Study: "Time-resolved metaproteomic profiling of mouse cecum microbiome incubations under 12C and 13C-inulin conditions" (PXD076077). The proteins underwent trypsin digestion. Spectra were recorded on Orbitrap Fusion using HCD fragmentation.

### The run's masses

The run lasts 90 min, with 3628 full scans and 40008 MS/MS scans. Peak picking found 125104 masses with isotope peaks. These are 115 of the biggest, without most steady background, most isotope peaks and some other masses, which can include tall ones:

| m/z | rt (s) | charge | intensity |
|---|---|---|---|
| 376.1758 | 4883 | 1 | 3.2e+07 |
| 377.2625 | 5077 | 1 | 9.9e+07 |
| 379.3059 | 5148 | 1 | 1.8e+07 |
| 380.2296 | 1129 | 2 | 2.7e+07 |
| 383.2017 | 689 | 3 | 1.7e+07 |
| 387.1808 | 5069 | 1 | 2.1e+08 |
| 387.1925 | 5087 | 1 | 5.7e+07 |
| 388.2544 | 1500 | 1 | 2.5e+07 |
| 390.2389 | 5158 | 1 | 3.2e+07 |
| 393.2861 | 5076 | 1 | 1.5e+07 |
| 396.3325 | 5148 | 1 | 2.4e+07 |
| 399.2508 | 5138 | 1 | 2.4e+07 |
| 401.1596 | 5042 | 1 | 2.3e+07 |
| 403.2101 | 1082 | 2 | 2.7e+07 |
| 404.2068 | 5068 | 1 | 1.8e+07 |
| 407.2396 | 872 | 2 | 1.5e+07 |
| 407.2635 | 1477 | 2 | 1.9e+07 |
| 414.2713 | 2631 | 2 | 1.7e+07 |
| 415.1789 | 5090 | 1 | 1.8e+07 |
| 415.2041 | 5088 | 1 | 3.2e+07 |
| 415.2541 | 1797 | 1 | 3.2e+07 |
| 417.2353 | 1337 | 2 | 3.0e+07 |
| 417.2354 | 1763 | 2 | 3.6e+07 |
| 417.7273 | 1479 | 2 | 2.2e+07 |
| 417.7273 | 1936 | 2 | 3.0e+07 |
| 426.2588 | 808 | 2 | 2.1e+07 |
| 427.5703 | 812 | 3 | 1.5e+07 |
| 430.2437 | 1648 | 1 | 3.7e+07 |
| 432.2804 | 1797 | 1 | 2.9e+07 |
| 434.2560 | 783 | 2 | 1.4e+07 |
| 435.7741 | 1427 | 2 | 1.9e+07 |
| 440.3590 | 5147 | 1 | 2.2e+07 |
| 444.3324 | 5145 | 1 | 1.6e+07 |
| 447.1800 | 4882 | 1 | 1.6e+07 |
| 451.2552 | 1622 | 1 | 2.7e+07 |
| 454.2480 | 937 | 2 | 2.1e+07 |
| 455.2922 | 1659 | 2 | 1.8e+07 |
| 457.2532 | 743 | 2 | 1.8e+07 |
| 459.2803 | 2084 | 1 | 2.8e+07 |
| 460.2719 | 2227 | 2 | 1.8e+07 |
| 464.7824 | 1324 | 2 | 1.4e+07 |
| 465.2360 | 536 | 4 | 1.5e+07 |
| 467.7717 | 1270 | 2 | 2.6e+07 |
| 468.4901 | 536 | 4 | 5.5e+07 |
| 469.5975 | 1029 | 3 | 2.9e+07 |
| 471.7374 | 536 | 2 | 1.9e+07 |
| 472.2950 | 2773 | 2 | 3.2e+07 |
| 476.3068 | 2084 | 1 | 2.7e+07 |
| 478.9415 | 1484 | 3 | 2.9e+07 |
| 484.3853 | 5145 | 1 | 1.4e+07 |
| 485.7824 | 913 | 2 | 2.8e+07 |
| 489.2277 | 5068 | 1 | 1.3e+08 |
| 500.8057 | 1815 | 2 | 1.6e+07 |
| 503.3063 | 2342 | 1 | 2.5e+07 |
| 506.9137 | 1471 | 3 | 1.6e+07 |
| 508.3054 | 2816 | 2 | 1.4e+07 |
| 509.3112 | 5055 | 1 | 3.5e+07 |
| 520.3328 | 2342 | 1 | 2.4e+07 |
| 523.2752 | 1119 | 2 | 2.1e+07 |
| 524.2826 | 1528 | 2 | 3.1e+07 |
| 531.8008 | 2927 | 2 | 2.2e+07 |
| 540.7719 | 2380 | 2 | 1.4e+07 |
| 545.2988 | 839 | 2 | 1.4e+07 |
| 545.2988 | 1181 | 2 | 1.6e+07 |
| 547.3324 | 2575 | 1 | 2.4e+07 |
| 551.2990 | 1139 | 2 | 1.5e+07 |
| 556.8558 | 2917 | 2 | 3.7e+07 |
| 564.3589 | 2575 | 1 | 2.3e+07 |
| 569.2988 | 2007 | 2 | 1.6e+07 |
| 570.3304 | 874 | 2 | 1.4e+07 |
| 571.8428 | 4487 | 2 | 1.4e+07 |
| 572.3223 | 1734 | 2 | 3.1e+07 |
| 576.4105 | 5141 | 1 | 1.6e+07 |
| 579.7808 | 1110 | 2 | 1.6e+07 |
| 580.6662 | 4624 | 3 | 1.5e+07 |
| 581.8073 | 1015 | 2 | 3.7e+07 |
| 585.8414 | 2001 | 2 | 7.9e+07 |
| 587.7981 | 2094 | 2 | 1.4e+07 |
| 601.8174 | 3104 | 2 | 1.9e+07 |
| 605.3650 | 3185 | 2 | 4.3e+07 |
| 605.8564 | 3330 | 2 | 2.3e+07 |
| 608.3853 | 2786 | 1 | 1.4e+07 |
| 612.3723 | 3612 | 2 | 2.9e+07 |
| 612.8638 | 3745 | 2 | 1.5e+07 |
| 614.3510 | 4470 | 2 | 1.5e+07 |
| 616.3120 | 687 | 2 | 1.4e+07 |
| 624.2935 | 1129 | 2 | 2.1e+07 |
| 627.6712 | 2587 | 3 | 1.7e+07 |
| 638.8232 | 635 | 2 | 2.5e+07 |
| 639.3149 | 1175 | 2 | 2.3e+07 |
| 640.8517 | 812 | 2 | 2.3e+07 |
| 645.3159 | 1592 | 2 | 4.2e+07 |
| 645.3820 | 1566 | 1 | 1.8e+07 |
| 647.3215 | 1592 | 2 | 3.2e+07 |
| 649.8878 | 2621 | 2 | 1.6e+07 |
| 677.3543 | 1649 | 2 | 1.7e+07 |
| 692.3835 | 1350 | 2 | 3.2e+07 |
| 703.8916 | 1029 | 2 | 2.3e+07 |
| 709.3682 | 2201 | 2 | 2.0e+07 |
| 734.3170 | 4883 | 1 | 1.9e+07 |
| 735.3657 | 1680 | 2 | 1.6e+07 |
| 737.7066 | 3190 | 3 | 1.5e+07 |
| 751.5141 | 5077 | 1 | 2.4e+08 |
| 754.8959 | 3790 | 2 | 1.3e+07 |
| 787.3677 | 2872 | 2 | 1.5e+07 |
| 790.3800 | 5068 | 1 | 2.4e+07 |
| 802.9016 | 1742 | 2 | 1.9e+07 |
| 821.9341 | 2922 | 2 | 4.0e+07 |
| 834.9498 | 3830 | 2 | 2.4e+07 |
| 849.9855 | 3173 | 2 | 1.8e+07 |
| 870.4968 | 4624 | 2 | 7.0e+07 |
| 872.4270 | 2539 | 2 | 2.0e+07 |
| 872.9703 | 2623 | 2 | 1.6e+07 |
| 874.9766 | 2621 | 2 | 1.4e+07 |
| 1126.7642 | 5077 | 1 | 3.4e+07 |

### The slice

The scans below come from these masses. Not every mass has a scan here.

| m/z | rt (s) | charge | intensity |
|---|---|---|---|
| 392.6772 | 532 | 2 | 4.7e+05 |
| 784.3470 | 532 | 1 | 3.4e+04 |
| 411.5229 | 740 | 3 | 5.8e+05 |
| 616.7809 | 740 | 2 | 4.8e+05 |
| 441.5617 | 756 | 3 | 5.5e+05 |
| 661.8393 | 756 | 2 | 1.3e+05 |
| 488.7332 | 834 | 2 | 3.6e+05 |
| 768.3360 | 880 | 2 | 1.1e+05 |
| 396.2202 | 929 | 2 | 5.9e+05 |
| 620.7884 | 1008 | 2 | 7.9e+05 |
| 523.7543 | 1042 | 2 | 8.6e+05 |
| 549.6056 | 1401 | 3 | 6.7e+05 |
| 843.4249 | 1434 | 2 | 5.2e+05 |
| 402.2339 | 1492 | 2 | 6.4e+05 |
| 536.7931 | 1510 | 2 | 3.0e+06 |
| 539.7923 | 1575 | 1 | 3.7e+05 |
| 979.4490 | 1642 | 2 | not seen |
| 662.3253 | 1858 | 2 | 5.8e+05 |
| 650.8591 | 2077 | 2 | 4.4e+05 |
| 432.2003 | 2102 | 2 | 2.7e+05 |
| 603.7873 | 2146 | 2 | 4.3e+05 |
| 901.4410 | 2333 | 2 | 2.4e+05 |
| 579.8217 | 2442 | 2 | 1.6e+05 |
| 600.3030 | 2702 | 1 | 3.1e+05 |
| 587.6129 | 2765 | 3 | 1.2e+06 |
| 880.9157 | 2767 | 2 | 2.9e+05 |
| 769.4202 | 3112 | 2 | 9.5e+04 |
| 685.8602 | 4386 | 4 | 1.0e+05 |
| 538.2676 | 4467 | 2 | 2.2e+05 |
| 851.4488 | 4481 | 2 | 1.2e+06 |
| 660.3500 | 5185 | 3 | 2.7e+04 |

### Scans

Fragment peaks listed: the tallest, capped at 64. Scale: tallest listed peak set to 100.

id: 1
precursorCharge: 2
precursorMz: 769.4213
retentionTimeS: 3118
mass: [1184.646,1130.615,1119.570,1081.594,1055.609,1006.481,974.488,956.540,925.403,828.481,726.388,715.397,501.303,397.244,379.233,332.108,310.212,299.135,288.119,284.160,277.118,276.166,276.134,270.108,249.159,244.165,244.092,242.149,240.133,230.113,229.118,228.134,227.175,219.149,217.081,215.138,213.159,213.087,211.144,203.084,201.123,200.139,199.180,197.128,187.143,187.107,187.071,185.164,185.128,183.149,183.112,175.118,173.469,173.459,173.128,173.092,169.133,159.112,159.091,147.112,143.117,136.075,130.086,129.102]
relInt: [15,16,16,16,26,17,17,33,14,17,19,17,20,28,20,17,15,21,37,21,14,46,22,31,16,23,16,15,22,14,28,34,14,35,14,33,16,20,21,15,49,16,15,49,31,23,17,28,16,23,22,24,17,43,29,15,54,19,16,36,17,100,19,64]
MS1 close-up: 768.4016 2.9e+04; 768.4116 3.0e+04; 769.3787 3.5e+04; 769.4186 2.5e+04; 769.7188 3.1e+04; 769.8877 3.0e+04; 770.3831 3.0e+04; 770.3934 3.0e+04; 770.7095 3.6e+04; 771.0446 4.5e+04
Identified fragments: 175.118 (y1), 276.166 (y2), 726.388 (y6), 1081.594 (y9), 1130.615 (b11-17)
First choice: NGATLEILHVVDTR [60%]; alternatively anything else [40%]

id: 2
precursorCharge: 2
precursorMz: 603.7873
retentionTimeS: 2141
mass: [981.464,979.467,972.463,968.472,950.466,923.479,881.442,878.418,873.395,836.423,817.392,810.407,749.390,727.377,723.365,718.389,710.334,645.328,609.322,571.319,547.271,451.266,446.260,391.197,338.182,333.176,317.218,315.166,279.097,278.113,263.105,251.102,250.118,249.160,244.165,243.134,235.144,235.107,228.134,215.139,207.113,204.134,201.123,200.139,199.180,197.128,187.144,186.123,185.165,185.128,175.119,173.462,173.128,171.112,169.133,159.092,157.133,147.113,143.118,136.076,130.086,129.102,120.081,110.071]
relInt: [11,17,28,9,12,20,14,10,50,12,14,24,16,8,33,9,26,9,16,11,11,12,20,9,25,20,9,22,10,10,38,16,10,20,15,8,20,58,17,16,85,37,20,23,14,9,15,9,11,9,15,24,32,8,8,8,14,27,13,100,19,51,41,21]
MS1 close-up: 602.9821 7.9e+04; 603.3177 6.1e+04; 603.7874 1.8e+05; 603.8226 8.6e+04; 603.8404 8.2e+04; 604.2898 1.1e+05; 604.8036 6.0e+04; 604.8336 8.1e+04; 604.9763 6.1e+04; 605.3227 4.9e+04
Identified fragments: 147.113 (y1), 204.134 (y2), 317.218 (y3), 547.271 (y5), 710.334 (y6), 873.395 (y7), 972.463 (y8), 235.107 (b2), 129.102 (y1-18), 130.086 (y1-17), 186.123 (y2-18), 207.113 (a2), 136.076 (imm Y)
First choice: AYVYYDDLGK [99%]

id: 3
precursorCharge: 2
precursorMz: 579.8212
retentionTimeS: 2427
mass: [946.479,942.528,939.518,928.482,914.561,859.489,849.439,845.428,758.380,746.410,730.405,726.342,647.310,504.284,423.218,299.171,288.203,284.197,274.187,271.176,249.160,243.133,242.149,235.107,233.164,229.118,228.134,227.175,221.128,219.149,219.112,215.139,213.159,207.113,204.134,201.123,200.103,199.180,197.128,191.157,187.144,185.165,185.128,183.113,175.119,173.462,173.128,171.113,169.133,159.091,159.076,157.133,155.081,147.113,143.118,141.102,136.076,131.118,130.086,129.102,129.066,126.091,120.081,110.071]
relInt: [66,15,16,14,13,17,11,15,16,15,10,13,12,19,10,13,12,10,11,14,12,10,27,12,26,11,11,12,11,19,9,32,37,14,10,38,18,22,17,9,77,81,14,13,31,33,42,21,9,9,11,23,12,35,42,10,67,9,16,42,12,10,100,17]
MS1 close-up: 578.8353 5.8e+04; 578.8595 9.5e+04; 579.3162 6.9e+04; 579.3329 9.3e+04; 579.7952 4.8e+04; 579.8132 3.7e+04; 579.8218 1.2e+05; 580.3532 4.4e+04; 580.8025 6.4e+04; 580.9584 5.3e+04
Identified fragments: 175.119 (y1), 288.203 (y2), 730.405 (y6), 845.428 (y7), 423.218 (y7^2), 946.479 (y8), 213.159 (b2), 271.176 (y2-17), 928.482 (y8-18), 185.165 (a2)
First choice: LVTDDVVEIR [99%]

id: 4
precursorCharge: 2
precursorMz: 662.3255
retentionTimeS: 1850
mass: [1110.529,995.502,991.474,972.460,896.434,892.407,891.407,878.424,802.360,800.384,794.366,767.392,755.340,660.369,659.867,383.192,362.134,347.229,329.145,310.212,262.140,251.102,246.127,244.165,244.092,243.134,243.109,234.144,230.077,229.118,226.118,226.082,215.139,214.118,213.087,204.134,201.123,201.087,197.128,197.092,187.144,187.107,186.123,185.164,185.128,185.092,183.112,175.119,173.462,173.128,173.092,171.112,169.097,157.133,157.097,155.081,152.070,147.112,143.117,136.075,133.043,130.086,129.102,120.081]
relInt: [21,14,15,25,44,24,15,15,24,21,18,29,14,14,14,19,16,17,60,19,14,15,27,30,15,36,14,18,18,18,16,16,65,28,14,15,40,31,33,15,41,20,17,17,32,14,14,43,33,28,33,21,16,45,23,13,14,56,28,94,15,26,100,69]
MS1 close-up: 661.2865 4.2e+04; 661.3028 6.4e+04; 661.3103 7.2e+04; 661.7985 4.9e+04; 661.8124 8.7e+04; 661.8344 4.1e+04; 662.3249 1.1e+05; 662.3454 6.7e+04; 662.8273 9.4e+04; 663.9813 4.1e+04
Identified fragments: 147.112 (y1), 234.144 (y2), 347.229 (y3), 767.392 (y7), 896.434 (y8), 995.502 (y9), 1110.529 (y10), 214.118 (b2), 329.145 (b3), 129.102 (y1-18), 130.086 (y1-17), 878.424 (y8-18), 197.092 (b2-17), 186.123 (a2), 136.075 (imm Y)
First choice: VNDVEGYAELSK [99%]

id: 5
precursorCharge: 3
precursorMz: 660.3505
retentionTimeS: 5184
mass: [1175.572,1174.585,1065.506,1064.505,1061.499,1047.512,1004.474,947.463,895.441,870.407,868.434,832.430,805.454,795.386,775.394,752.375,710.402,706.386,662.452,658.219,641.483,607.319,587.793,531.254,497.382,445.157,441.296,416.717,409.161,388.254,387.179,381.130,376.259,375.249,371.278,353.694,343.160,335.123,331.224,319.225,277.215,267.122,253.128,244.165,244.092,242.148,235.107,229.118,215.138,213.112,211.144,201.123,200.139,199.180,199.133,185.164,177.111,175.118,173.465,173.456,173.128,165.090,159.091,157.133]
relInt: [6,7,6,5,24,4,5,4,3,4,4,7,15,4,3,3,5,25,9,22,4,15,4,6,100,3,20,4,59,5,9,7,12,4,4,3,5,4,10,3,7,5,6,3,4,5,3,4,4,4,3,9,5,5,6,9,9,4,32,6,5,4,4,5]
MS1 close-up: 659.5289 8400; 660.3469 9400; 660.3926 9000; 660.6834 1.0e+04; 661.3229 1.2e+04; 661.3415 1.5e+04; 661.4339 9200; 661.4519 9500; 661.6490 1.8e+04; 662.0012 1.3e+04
Identified fragments: 388.254 (y4), 832.430 (y8), 416.717 (y8^2), 947.463 (y9), 1004.474 (y10), 1061.499 (y11), 531.254 (y11^2), 1174.585 (y12), 587.793 (y12^2), 607.319 (b6), 706.386 (b7), 353.694 (b7^2), 805.454 (b8), 242.148 (internal GAL), 343.160 (internal IGGD)
First choice: HGIDALVVIGGDGSYHGALK [90%]

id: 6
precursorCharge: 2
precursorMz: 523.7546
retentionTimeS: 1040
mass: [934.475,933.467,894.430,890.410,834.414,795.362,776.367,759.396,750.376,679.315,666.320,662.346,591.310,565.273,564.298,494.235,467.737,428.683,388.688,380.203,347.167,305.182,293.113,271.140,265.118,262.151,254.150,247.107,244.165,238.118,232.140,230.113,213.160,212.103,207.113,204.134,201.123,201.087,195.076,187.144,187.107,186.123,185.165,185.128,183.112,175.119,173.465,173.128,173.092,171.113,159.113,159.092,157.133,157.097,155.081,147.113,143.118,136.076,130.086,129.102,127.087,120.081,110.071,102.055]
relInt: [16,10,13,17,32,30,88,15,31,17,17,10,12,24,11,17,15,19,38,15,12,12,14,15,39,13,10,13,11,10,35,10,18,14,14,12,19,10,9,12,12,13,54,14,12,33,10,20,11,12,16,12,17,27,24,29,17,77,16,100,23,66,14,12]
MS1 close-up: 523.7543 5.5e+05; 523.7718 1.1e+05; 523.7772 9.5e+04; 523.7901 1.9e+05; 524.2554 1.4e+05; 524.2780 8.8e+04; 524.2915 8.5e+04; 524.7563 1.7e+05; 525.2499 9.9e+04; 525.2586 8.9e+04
Identified fragments: 175.119 (y1), 232.140 (y2), 347.167 (y3), 494.235 (y4), 565.273 (y5), 679.315 (y6), 776.367 (y7), 388.688 (y7^2), 890.410 (y8), 157.097 (b2), 271.140 (b3), 129.102 (a2), 120.081 (imm F)
First choice: GVNPNAFDGR [99%]

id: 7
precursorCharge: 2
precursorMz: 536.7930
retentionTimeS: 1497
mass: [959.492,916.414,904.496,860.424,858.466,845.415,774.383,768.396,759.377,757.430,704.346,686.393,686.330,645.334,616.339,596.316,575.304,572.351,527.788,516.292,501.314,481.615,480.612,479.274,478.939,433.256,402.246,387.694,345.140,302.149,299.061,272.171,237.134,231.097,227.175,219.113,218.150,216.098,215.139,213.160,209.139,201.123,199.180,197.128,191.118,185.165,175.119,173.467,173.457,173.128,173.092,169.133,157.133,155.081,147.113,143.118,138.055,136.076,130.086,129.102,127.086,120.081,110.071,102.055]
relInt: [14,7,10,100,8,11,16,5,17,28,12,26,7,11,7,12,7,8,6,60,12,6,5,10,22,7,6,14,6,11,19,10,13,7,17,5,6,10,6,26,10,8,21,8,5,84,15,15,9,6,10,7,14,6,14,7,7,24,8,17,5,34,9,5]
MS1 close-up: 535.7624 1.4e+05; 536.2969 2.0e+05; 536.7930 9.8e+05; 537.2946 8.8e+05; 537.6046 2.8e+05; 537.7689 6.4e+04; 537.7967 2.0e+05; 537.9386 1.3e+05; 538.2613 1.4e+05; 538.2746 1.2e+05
Identified fragments: 175.119 (y1), 272.171 (y2), 516.292 (y4), 645.334 (y5), 759.377 (y6), 860.424 (y7), 959.492 (y8), 213.160 (b2), 185.165 (a2), 527.788 (p-18^2), 345.140 (internal TNE), 102.055 (imm E), 120.081 (imm F)
First choice: IVTNEPFPR [99%]

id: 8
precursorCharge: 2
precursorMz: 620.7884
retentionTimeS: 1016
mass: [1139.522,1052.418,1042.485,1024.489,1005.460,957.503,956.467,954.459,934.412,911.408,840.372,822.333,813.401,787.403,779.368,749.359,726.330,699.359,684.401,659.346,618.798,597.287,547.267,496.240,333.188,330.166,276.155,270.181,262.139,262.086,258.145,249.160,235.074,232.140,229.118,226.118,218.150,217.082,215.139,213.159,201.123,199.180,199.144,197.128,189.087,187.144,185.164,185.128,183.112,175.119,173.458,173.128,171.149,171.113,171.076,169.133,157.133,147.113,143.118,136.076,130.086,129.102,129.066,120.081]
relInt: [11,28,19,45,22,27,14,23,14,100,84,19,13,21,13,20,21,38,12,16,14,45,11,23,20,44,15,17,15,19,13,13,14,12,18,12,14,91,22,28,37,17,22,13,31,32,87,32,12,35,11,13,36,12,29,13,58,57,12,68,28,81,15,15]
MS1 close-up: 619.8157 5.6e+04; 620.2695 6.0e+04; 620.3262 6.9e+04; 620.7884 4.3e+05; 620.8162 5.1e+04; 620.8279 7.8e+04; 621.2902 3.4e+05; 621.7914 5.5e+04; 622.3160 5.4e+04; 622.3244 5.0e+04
Identified fragments: nothing assigned
First choice: no reliable match

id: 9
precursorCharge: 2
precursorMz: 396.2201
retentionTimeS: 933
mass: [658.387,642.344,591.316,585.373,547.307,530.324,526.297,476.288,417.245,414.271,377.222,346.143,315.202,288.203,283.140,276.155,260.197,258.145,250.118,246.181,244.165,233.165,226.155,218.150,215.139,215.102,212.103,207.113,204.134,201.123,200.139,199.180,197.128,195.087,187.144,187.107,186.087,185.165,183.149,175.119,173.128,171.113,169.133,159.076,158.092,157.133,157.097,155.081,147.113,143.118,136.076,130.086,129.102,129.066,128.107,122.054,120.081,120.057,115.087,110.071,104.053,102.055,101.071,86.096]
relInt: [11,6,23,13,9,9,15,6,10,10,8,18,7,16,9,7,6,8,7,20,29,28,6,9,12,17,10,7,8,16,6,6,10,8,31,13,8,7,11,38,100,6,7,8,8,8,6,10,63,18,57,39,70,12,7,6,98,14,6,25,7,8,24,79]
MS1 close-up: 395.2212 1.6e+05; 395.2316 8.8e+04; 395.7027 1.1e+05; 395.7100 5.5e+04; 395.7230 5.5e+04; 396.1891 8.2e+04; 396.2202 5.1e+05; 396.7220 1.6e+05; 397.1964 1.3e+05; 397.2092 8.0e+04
Identified fragments: 147.113 (y1), 246.181 (y2), 377.222 (y3), 476.288 (y4), 591.316 (y5), 201.123 (b2), 129.102 (y1-18), 130.086 (y1-17), 173.128 (a2), 346.143 (internal DVM), 104.053 (imm M)
First choice: TVDVMVK [85%]; alternatively anything else [15%]

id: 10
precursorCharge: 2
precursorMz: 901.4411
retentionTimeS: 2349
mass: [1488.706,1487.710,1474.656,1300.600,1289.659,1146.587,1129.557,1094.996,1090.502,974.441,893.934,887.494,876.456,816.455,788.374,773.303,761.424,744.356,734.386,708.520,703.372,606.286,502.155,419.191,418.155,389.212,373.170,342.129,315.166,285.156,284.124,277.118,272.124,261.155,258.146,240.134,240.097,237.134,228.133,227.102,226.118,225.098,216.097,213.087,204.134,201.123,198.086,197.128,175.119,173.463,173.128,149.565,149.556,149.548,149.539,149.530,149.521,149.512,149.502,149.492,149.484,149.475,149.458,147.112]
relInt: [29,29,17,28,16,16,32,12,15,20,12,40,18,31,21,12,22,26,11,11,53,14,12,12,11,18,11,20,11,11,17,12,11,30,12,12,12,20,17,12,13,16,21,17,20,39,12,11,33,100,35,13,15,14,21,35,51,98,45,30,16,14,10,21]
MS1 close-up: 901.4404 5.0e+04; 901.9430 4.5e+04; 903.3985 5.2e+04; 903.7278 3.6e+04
Identified fragments: 147.112 (y1), 204.134 (y2), 261.155 (y3), 389.212 (y4), 703.372 (y8), 816.455 (y9), 887.494 (y10), 1146.587 (y12), 1487.710 (y15), 744.356 (y15^2), 201.123 (b2), 315.166 (b3), 1129.557 (y12-17), 173.128 (a2), 198.086 (internal GAS-18), 216.097 (internal GAS), 240.134 (internal ASV-18), 258.146 (internal ASV), 285.156 (internal VQG), 342.129 (internal PDE), 502.155 (internal PDEC[Carbamidomethyl]), 1488.706 (y15 M+1)
First choice: SLNPDEC[Carbamidomethyl]VALGASVQGGK [99%]

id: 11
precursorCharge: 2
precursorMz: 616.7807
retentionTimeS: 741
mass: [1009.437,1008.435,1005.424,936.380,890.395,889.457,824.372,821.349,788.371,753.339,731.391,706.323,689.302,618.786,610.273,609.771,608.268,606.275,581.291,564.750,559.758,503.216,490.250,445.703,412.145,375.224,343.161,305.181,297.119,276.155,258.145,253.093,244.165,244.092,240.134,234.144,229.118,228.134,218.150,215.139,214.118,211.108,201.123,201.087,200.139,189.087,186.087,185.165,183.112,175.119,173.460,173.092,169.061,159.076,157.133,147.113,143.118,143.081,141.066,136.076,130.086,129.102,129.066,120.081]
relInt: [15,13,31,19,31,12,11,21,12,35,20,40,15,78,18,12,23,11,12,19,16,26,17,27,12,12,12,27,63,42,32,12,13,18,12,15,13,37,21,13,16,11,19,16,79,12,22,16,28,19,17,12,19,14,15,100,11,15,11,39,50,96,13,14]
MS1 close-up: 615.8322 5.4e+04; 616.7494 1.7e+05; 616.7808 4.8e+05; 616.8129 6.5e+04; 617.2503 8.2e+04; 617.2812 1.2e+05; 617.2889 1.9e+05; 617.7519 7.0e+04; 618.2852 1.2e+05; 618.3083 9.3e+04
Identified fragments: 147.113 (y1), 218.150 (y2), 305.181 (y3), 581.291 (y5), 753.339 (y7), 890.395 (y8), 445.703 (y8^2), 1005.424 (y9), 503.216 (y9^2), 559.758 (y10^2), 228.134 (b2), 343.161 (b3), 129.102 (y1-18), 130.086 (y1-17), 201.123 (y2-17), 211.108 (b2-17), 200.139 (a2), 608.268 (p-17^2), 120.081 (imm F)
First choice: NLDHGDFESAK [99%]

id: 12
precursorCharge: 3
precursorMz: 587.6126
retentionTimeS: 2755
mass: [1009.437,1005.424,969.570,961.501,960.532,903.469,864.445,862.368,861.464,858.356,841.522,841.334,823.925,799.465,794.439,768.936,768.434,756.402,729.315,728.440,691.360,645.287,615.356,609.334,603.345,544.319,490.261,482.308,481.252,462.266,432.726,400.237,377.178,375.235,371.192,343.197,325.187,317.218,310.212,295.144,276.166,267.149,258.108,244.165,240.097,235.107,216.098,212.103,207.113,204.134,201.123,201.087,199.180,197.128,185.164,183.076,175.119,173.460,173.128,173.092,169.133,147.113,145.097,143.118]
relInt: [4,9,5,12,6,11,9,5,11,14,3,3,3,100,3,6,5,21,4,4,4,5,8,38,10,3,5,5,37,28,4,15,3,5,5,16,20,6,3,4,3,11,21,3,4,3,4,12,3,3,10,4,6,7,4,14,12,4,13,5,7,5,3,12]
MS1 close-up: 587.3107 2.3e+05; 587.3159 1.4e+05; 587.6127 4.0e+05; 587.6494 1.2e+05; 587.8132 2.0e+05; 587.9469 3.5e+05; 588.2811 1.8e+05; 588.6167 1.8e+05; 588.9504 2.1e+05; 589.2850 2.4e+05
Identified fragments: 175.119 (y1), 276.166 (y2), 375.235 (y3), 462.266 (y4), 609.334 (y5), 756.402 (y6), 903.469 (y7), 729.315 (b8), 858.356 (b9), 1005.424 (b10), 841.334 (b9-17)
First choice: AGGDKENGEFFFSVTR [99%]

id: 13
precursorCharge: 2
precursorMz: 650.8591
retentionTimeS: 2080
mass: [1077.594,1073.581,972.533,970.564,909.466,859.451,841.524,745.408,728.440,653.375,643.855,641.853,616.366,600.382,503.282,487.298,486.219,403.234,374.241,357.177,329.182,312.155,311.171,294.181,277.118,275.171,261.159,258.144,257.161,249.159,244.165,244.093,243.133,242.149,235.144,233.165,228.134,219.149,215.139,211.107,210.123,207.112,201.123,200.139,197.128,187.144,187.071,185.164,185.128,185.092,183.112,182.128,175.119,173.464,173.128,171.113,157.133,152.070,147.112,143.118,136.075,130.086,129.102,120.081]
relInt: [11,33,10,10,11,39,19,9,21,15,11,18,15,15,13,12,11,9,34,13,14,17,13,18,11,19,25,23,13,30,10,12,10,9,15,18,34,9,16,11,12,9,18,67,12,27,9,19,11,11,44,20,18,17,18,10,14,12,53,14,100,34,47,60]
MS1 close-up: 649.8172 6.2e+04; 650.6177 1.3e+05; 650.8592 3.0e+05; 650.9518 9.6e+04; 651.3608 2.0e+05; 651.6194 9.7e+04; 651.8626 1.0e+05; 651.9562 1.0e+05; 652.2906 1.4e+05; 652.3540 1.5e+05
Identified fragments: 147.112 (y1), 275.171 (y2), 374.241 (y3), 503.282 (y4), 616.366 (y5), 745.408 (y6), 859.451 (y7), 972.533 (y8), 1073.581 (y9), 228.134 (b2), 329.182 (b3), 129.102 (y1-18), 130.086 (y1-17), 257.161 (y2-18), 258.144 (y2-17), 210.123 (b2-18), 211.107 (b2-17), 311.171 (b3-18), 312.155 (b3-17), 909.466 (b8-18), 200.139 (a2), 641.853 (p-18^2), 357.177 (internal INE), 486.219 (internal NELE)
First choice: QVTINELEVQK [99%]

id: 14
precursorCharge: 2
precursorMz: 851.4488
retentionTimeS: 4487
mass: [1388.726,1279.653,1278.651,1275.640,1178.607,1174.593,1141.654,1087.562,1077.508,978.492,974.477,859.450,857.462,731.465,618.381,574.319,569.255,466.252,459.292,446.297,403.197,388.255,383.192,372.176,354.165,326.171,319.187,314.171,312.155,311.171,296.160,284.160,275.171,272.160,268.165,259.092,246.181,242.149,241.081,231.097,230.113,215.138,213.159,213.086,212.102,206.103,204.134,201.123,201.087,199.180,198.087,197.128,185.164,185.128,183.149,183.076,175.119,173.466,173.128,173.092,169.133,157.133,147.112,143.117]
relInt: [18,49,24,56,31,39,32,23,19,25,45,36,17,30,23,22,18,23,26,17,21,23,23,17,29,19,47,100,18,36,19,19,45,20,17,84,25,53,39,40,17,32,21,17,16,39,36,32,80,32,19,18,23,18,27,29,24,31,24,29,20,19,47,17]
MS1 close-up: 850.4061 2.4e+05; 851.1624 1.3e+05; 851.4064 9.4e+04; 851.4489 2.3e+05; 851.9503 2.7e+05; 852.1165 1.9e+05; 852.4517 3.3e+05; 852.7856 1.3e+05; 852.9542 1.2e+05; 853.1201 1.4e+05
Identified fragments: 147.112 (y1), 204.134 (y2), 275.171 (y3), 388.255 (y4), 459.292 (y5), 574.319 (y6), 859.450 (y9), 974.477 (y10), 1087.562 (y11), 1174.593 (y12), 1275.640 (y13), 1388.726 (y14), 201.087 (b2), 314.171 (b3), 183.076 (b2-18), 296.160 (b3-18), 173.092 (a2), 242.149 (internal LAG)
First choice: EALITSLDGLDDALAGK [99%]

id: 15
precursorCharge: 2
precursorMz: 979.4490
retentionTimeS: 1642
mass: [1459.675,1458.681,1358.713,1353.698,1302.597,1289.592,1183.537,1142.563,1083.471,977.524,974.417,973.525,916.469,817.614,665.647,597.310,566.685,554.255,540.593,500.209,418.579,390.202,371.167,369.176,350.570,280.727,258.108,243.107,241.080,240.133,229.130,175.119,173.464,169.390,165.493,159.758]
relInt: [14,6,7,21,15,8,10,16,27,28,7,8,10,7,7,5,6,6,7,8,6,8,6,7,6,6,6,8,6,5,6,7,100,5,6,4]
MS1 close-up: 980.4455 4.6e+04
Identified fragments: 916.469 (y9), 1142.563 (y11), 1302.597 (y12), 1458.681 (y14), 243.107 (b2), 371.167 (b3), 500.209 (b4)
First choice: NQQEGVC[Carbamidomethyl]PEGSIDNSPVK [90%]

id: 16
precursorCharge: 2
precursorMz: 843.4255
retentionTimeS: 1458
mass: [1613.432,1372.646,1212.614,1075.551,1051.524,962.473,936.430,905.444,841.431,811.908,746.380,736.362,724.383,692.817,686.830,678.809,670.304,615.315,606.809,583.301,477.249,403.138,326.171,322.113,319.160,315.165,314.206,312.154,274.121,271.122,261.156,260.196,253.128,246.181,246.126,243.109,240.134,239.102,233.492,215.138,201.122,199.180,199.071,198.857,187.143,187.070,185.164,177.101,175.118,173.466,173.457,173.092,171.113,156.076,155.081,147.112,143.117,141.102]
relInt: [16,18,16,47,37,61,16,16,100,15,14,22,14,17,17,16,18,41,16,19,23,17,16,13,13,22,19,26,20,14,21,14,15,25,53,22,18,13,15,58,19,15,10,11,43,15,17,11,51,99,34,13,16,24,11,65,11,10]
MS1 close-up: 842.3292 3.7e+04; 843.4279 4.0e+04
Identified fragments: 147.112 (y1), 246.181 (y2), 477.249 (y4), 905.444 (y9), 962.473 (y10), 1075.551 (y11), 1212.614 (y12), 606.809 (y12^2), 1372.646 (y13), 686.830 (y13^2), 736.362 (y14^2), 215.138 (b2), 314.206 (b3), 724.383 (b6), 187.143 (a2), 243.109 (internal NGA), 315.165 (internal GASV)
First choice: TIVC[Carbamidomethyl]HLGNGASVC[Carbamidomethyl]AVK [99%]

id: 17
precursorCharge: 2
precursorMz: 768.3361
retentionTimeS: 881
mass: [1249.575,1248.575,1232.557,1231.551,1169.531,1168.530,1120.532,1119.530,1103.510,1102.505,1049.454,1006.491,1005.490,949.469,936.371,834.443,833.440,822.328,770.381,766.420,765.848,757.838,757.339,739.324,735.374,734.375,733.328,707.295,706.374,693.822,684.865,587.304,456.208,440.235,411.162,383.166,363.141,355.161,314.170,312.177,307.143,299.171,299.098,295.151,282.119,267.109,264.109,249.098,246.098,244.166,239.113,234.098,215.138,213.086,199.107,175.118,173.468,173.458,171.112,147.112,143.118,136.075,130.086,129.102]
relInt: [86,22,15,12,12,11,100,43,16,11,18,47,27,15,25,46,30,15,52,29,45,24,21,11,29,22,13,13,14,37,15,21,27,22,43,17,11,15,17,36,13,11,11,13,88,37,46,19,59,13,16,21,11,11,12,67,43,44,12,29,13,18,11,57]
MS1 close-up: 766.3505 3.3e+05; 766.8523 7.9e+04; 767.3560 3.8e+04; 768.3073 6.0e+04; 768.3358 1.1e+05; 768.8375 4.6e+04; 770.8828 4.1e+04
Identified fragments: 147.112 (y1), 307.143 (y2), 822.328 (y7), 936.371 (y8), 1049.454 (y9), 129.102 (y1-18), 130.086 (y1-17)
First choice: VDNSALNGEAEEC[Carbamidomethyl]K [90%]

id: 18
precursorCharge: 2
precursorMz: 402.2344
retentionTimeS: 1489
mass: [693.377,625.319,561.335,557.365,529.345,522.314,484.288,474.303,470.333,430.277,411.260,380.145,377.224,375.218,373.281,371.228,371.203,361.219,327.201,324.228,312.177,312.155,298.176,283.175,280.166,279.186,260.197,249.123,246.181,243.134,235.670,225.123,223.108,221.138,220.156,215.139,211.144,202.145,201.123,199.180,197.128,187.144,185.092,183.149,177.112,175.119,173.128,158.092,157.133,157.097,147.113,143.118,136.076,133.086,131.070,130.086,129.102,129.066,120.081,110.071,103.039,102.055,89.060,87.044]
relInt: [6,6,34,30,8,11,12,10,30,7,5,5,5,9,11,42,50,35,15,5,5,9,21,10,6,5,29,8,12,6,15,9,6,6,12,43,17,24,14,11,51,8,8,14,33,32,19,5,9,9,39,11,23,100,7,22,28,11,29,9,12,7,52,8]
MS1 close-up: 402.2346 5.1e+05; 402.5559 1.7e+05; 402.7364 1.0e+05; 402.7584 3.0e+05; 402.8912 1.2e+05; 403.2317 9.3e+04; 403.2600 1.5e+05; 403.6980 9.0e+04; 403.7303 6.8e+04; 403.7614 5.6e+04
Identified fragments: 175.119 (y1), 361.219 (y3), 474.303 (y4), 561.335 (y5), 243.134 (b2), 158.092 (y1-17), 225.123 (b2-18), 312.155 (b3-18), 102.055 (a1), 215.139 (a2)
First choice: ELSLSVR [30%]; alternatively SGILDPAK via the M+3 peak [30%]; alternatively anything else [40%]
The fragments do not clearly separate these candidates.

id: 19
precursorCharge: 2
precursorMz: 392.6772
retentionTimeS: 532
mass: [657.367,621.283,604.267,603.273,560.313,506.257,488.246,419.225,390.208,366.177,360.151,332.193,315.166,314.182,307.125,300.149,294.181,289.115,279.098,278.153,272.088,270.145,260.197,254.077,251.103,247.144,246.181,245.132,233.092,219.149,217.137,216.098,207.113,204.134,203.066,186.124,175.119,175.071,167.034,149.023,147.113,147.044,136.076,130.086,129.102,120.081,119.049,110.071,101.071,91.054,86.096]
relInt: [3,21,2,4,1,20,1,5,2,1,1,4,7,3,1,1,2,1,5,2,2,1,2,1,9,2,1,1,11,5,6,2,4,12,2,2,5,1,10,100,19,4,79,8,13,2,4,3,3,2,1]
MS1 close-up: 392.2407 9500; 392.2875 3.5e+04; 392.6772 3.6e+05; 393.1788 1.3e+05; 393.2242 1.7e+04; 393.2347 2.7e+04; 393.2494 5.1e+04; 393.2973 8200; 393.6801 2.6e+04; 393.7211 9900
Identified fragments: 147.113 (y1), 204.134 (y2), 332.193 (y3), 419.225 (y4), 506.257 (y5), 621.283 (y6), 279.098 (b2), 129.102 (y1-18), 130.086 (y1-17), 186.124 (y2-18), 314.182 (y3-18), 315.166 (y3-17), 488.246 (y5-18), 603.273 (y6-18), 251.103 (a2), 175.071 (internal SS), 203.066 (internal DS), 216.098 (internal SQ), 360.151 (internal SSQG), 101.071 (imm Q), 136.076 (imm Y)
First choice: YDSSQGK [99%]

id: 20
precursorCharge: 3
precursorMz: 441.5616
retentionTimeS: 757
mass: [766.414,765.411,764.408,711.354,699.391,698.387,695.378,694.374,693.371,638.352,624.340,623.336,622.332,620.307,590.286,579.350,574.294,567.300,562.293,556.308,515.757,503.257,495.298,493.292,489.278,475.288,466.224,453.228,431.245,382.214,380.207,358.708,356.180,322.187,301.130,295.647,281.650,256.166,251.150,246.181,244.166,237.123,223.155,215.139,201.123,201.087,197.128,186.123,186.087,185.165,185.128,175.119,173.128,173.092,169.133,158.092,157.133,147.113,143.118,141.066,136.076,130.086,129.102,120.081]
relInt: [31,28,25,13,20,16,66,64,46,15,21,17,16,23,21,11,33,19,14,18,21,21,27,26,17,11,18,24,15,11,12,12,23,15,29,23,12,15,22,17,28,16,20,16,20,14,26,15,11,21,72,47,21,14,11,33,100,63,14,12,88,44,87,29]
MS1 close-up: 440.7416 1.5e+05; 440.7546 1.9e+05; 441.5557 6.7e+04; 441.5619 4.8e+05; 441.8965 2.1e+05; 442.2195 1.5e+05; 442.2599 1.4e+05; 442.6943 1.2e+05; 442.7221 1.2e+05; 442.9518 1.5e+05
Identified fragments: 147.113 (y1), 244.166 (y2), 620.307 (y6), 251.150 (b2), 322.187 (b3), 453.228 (b4), 590.286 (b5), 295.647 (b5^2), 129.102 (y1-18), 130.086 (y1-17), 556.308 (y6-64), 223.155 (a2), 562.293 (a5)
First choice: HLAMHIAAM[Oxidation]SPK [99%]

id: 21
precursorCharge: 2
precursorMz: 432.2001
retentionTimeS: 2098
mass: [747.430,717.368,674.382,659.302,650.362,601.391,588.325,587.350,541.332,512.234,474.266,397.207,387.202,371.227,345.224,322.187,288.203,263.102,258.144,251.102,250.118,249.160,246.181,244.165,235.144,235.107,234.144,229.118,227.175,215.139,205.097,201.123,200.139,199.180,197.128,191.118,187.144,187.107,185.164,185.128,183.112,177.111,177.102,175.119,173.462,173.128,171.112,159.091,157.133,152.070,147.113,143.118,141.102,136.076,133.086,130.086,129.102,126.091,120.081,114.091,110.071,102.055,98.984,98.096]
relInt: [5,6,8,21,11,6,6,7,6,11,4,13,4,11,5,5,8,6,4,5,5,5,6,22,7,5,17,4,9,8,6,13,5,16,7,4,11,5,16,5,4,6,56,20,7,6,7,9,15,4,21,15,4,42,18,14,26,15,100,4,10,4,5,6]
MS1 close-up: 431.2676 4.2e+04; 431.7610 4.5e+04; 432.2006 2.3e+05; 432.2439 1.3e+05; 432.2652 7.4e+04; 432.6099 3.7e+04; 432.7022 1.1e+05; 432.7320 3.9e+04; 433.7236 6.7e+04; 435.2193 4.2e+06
Identified fragments: 147.113 (y1), 234.144 (y2), 397.207 (y3), 512.234 (y4), 659.302 (y5), 205.097 (b2), 129.102 (y1-18), 130.086 (y1-17), 177.102 (a2), 235.107 (internal FD-28), 251.102 (internal YS), 263.102 (internal FD), 120.081 (imm F), 136.076 (imm Y)
First choice: GFFDYSK [85%]; alternatively anything else [15%]

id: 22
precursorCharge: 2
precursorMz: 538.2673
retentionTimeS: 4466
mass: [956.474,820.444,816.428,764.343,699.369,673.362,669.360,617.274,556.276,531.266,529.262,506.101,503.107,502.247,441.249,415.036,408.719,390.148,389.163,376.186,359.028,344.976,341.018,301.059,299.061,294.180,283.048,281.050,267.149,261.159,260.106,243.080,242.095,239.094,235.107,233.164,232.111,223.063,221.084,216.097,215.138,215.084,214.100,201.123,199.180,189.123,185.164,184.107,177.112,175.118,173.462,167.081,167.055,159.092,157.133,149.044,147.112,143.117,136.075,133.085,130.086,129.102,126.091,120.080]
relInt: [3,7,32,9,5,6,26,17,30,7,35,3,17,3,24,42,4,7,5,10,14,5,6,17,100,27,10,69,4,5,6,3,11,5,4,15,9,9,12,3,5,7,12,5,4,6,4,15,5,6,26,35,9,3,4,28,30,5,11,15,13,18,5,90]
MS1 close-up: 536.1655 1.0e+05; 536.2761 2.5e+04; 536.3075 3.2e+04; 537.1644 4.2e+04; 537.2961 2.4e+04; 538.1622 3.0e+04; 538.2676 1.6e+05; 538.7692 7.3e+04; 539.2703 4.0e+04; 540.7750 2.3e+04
Identified fragments: 147.112 (y1), 294.180 (y2), 441.249 (y3), 556.276 (y4), 669.360 (y5), 816.428 (y6), 408.719 (y6^2), 260.106 (b2), 129.102 (y1-18), 130.086 (y1-17), 242.095 (b2-18), 243.080 (b2-17), 389.163 (b3-18), 390.148 (b3-17), 502.247 (b4-18), 617.274 (b5-18), 764.343 (b6-18), 232.111 (a2), 529.262 (p-18^2), 376.186 (internal FLD), 120.080 (imm F)
First choice: QMFLDFFK [99%]

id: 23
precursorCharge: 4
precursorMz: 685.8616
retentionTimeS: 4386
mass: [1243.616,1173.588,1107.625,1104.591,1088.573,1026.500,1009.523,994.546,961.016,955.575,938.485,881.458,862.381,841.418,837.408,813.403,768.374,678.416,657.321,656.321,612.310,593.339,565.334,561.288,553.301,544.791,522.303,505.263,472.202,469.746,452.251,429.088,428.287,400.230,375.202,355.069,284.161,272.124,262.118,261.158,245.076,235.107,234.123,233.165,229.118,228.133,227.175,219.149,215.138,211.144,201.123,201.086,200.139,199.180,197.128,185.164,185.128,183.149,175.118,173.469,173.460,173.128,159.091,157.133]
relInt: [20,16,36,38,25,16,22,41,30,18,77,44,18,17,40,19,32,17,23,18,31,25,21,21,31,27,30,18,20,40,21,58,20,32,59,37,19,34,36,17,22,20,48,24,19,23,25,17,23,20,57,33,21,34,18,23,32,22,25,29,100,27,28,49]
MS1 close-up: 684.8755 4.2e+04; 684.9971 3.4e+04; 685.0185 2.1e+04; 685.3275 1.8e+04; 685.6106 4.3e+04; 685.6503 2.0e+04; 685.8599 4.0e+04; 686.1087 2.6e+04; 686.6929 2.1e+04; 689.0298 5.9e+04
Identified fragments: 938.485 (y8), 469.746 (y8^2), 1009.523 (y9), 505.263 (y9^2), 1243.616 (y11), 961.016 (y18^2), 185.128 (b2), 656.321 (b7), 157.133 (a2), 657.321 (b7 M+1)
First choice: AIAEAEAYPGPSLIIAYAPC[Carbamidomethyl]INHGIK via the M+1 peak [50%]; alternatively AIAEAEAYPGPSLIIAYAPC[Carbamidomethyl]INHGLK via the M+1 peak [10%]; alternatively anything else [40%]
These differ only by I and L, which have the same mass.

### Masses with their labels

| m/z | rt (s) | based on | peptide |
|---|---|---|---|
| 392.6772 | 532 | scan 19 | YDSSQGK |
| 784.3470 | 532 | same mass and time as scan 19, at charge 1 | YDSSQGK |
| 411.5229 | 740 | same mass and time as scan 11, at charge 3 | NLDHGDFESAK |
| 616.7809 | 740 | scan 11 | NLDHGDFESAK |
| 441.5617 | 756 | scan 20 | HLAMHIAAM[Oxidation]SPK |
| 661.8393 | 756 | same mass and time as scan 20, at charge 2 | HLAMHIAAM[Oxidation]SPK |
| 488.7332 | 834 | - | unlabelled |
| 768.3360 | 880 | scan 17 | VDNSALNGEAEEC[Carbamidomethyl]K |
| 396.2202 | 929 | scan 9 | TVDVMVK |
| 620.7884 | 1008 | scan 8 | unlabelled |
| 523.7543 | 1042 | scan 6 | GVNPNAFDGR |
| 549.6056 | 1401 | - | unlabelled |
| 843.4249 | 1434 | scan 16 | TIVC[Carbamidomethyl]HLGNGASVC[Carbamidomethyl]AVK |
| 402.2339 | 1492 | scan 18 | ELSLSVR (only a guess) |
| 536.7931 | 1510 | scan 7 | IVTNEPFPR |
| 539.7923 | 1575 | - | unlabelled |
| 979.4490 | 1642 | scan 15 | NQQEGVC[Carbamidomethyl]PEGSIDNSPVK |
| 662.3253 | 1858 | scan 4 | VNDVEGYAELSK |
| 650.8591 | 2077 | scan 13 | QVTINELEVQK |
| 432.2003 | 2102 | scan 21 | GFFDYSK |
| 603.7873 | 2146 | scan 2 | AYVYYDDLGK |
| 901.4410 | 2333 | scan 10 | SLNPDEC[Carbamidomethyl]VALGASVQGGK |
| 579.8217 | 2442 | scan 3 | LVTDDVVEIR |
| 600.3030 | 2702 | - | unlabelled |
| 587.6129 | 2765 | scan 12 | AGGDKENGEFFFSVTR |
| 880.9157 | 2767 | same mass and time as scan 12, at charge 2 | AGGDKENGEFFFSVTR |
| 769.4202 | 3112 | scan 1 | NGATLEILHVVDTR (uncertain) |
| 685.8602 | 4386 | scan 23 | AIAEAEAYPGPSLIIAYAPC[Carbamidomethyl]INHGIK via the M+1 peak (uncertain) |
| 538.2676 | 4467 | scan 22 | QMFLDFFK |
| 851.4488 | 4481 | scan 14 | EALITSLDGLDDALAGK |
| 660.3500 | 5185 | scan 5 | HGIDALVVIGGDGSYHGALK |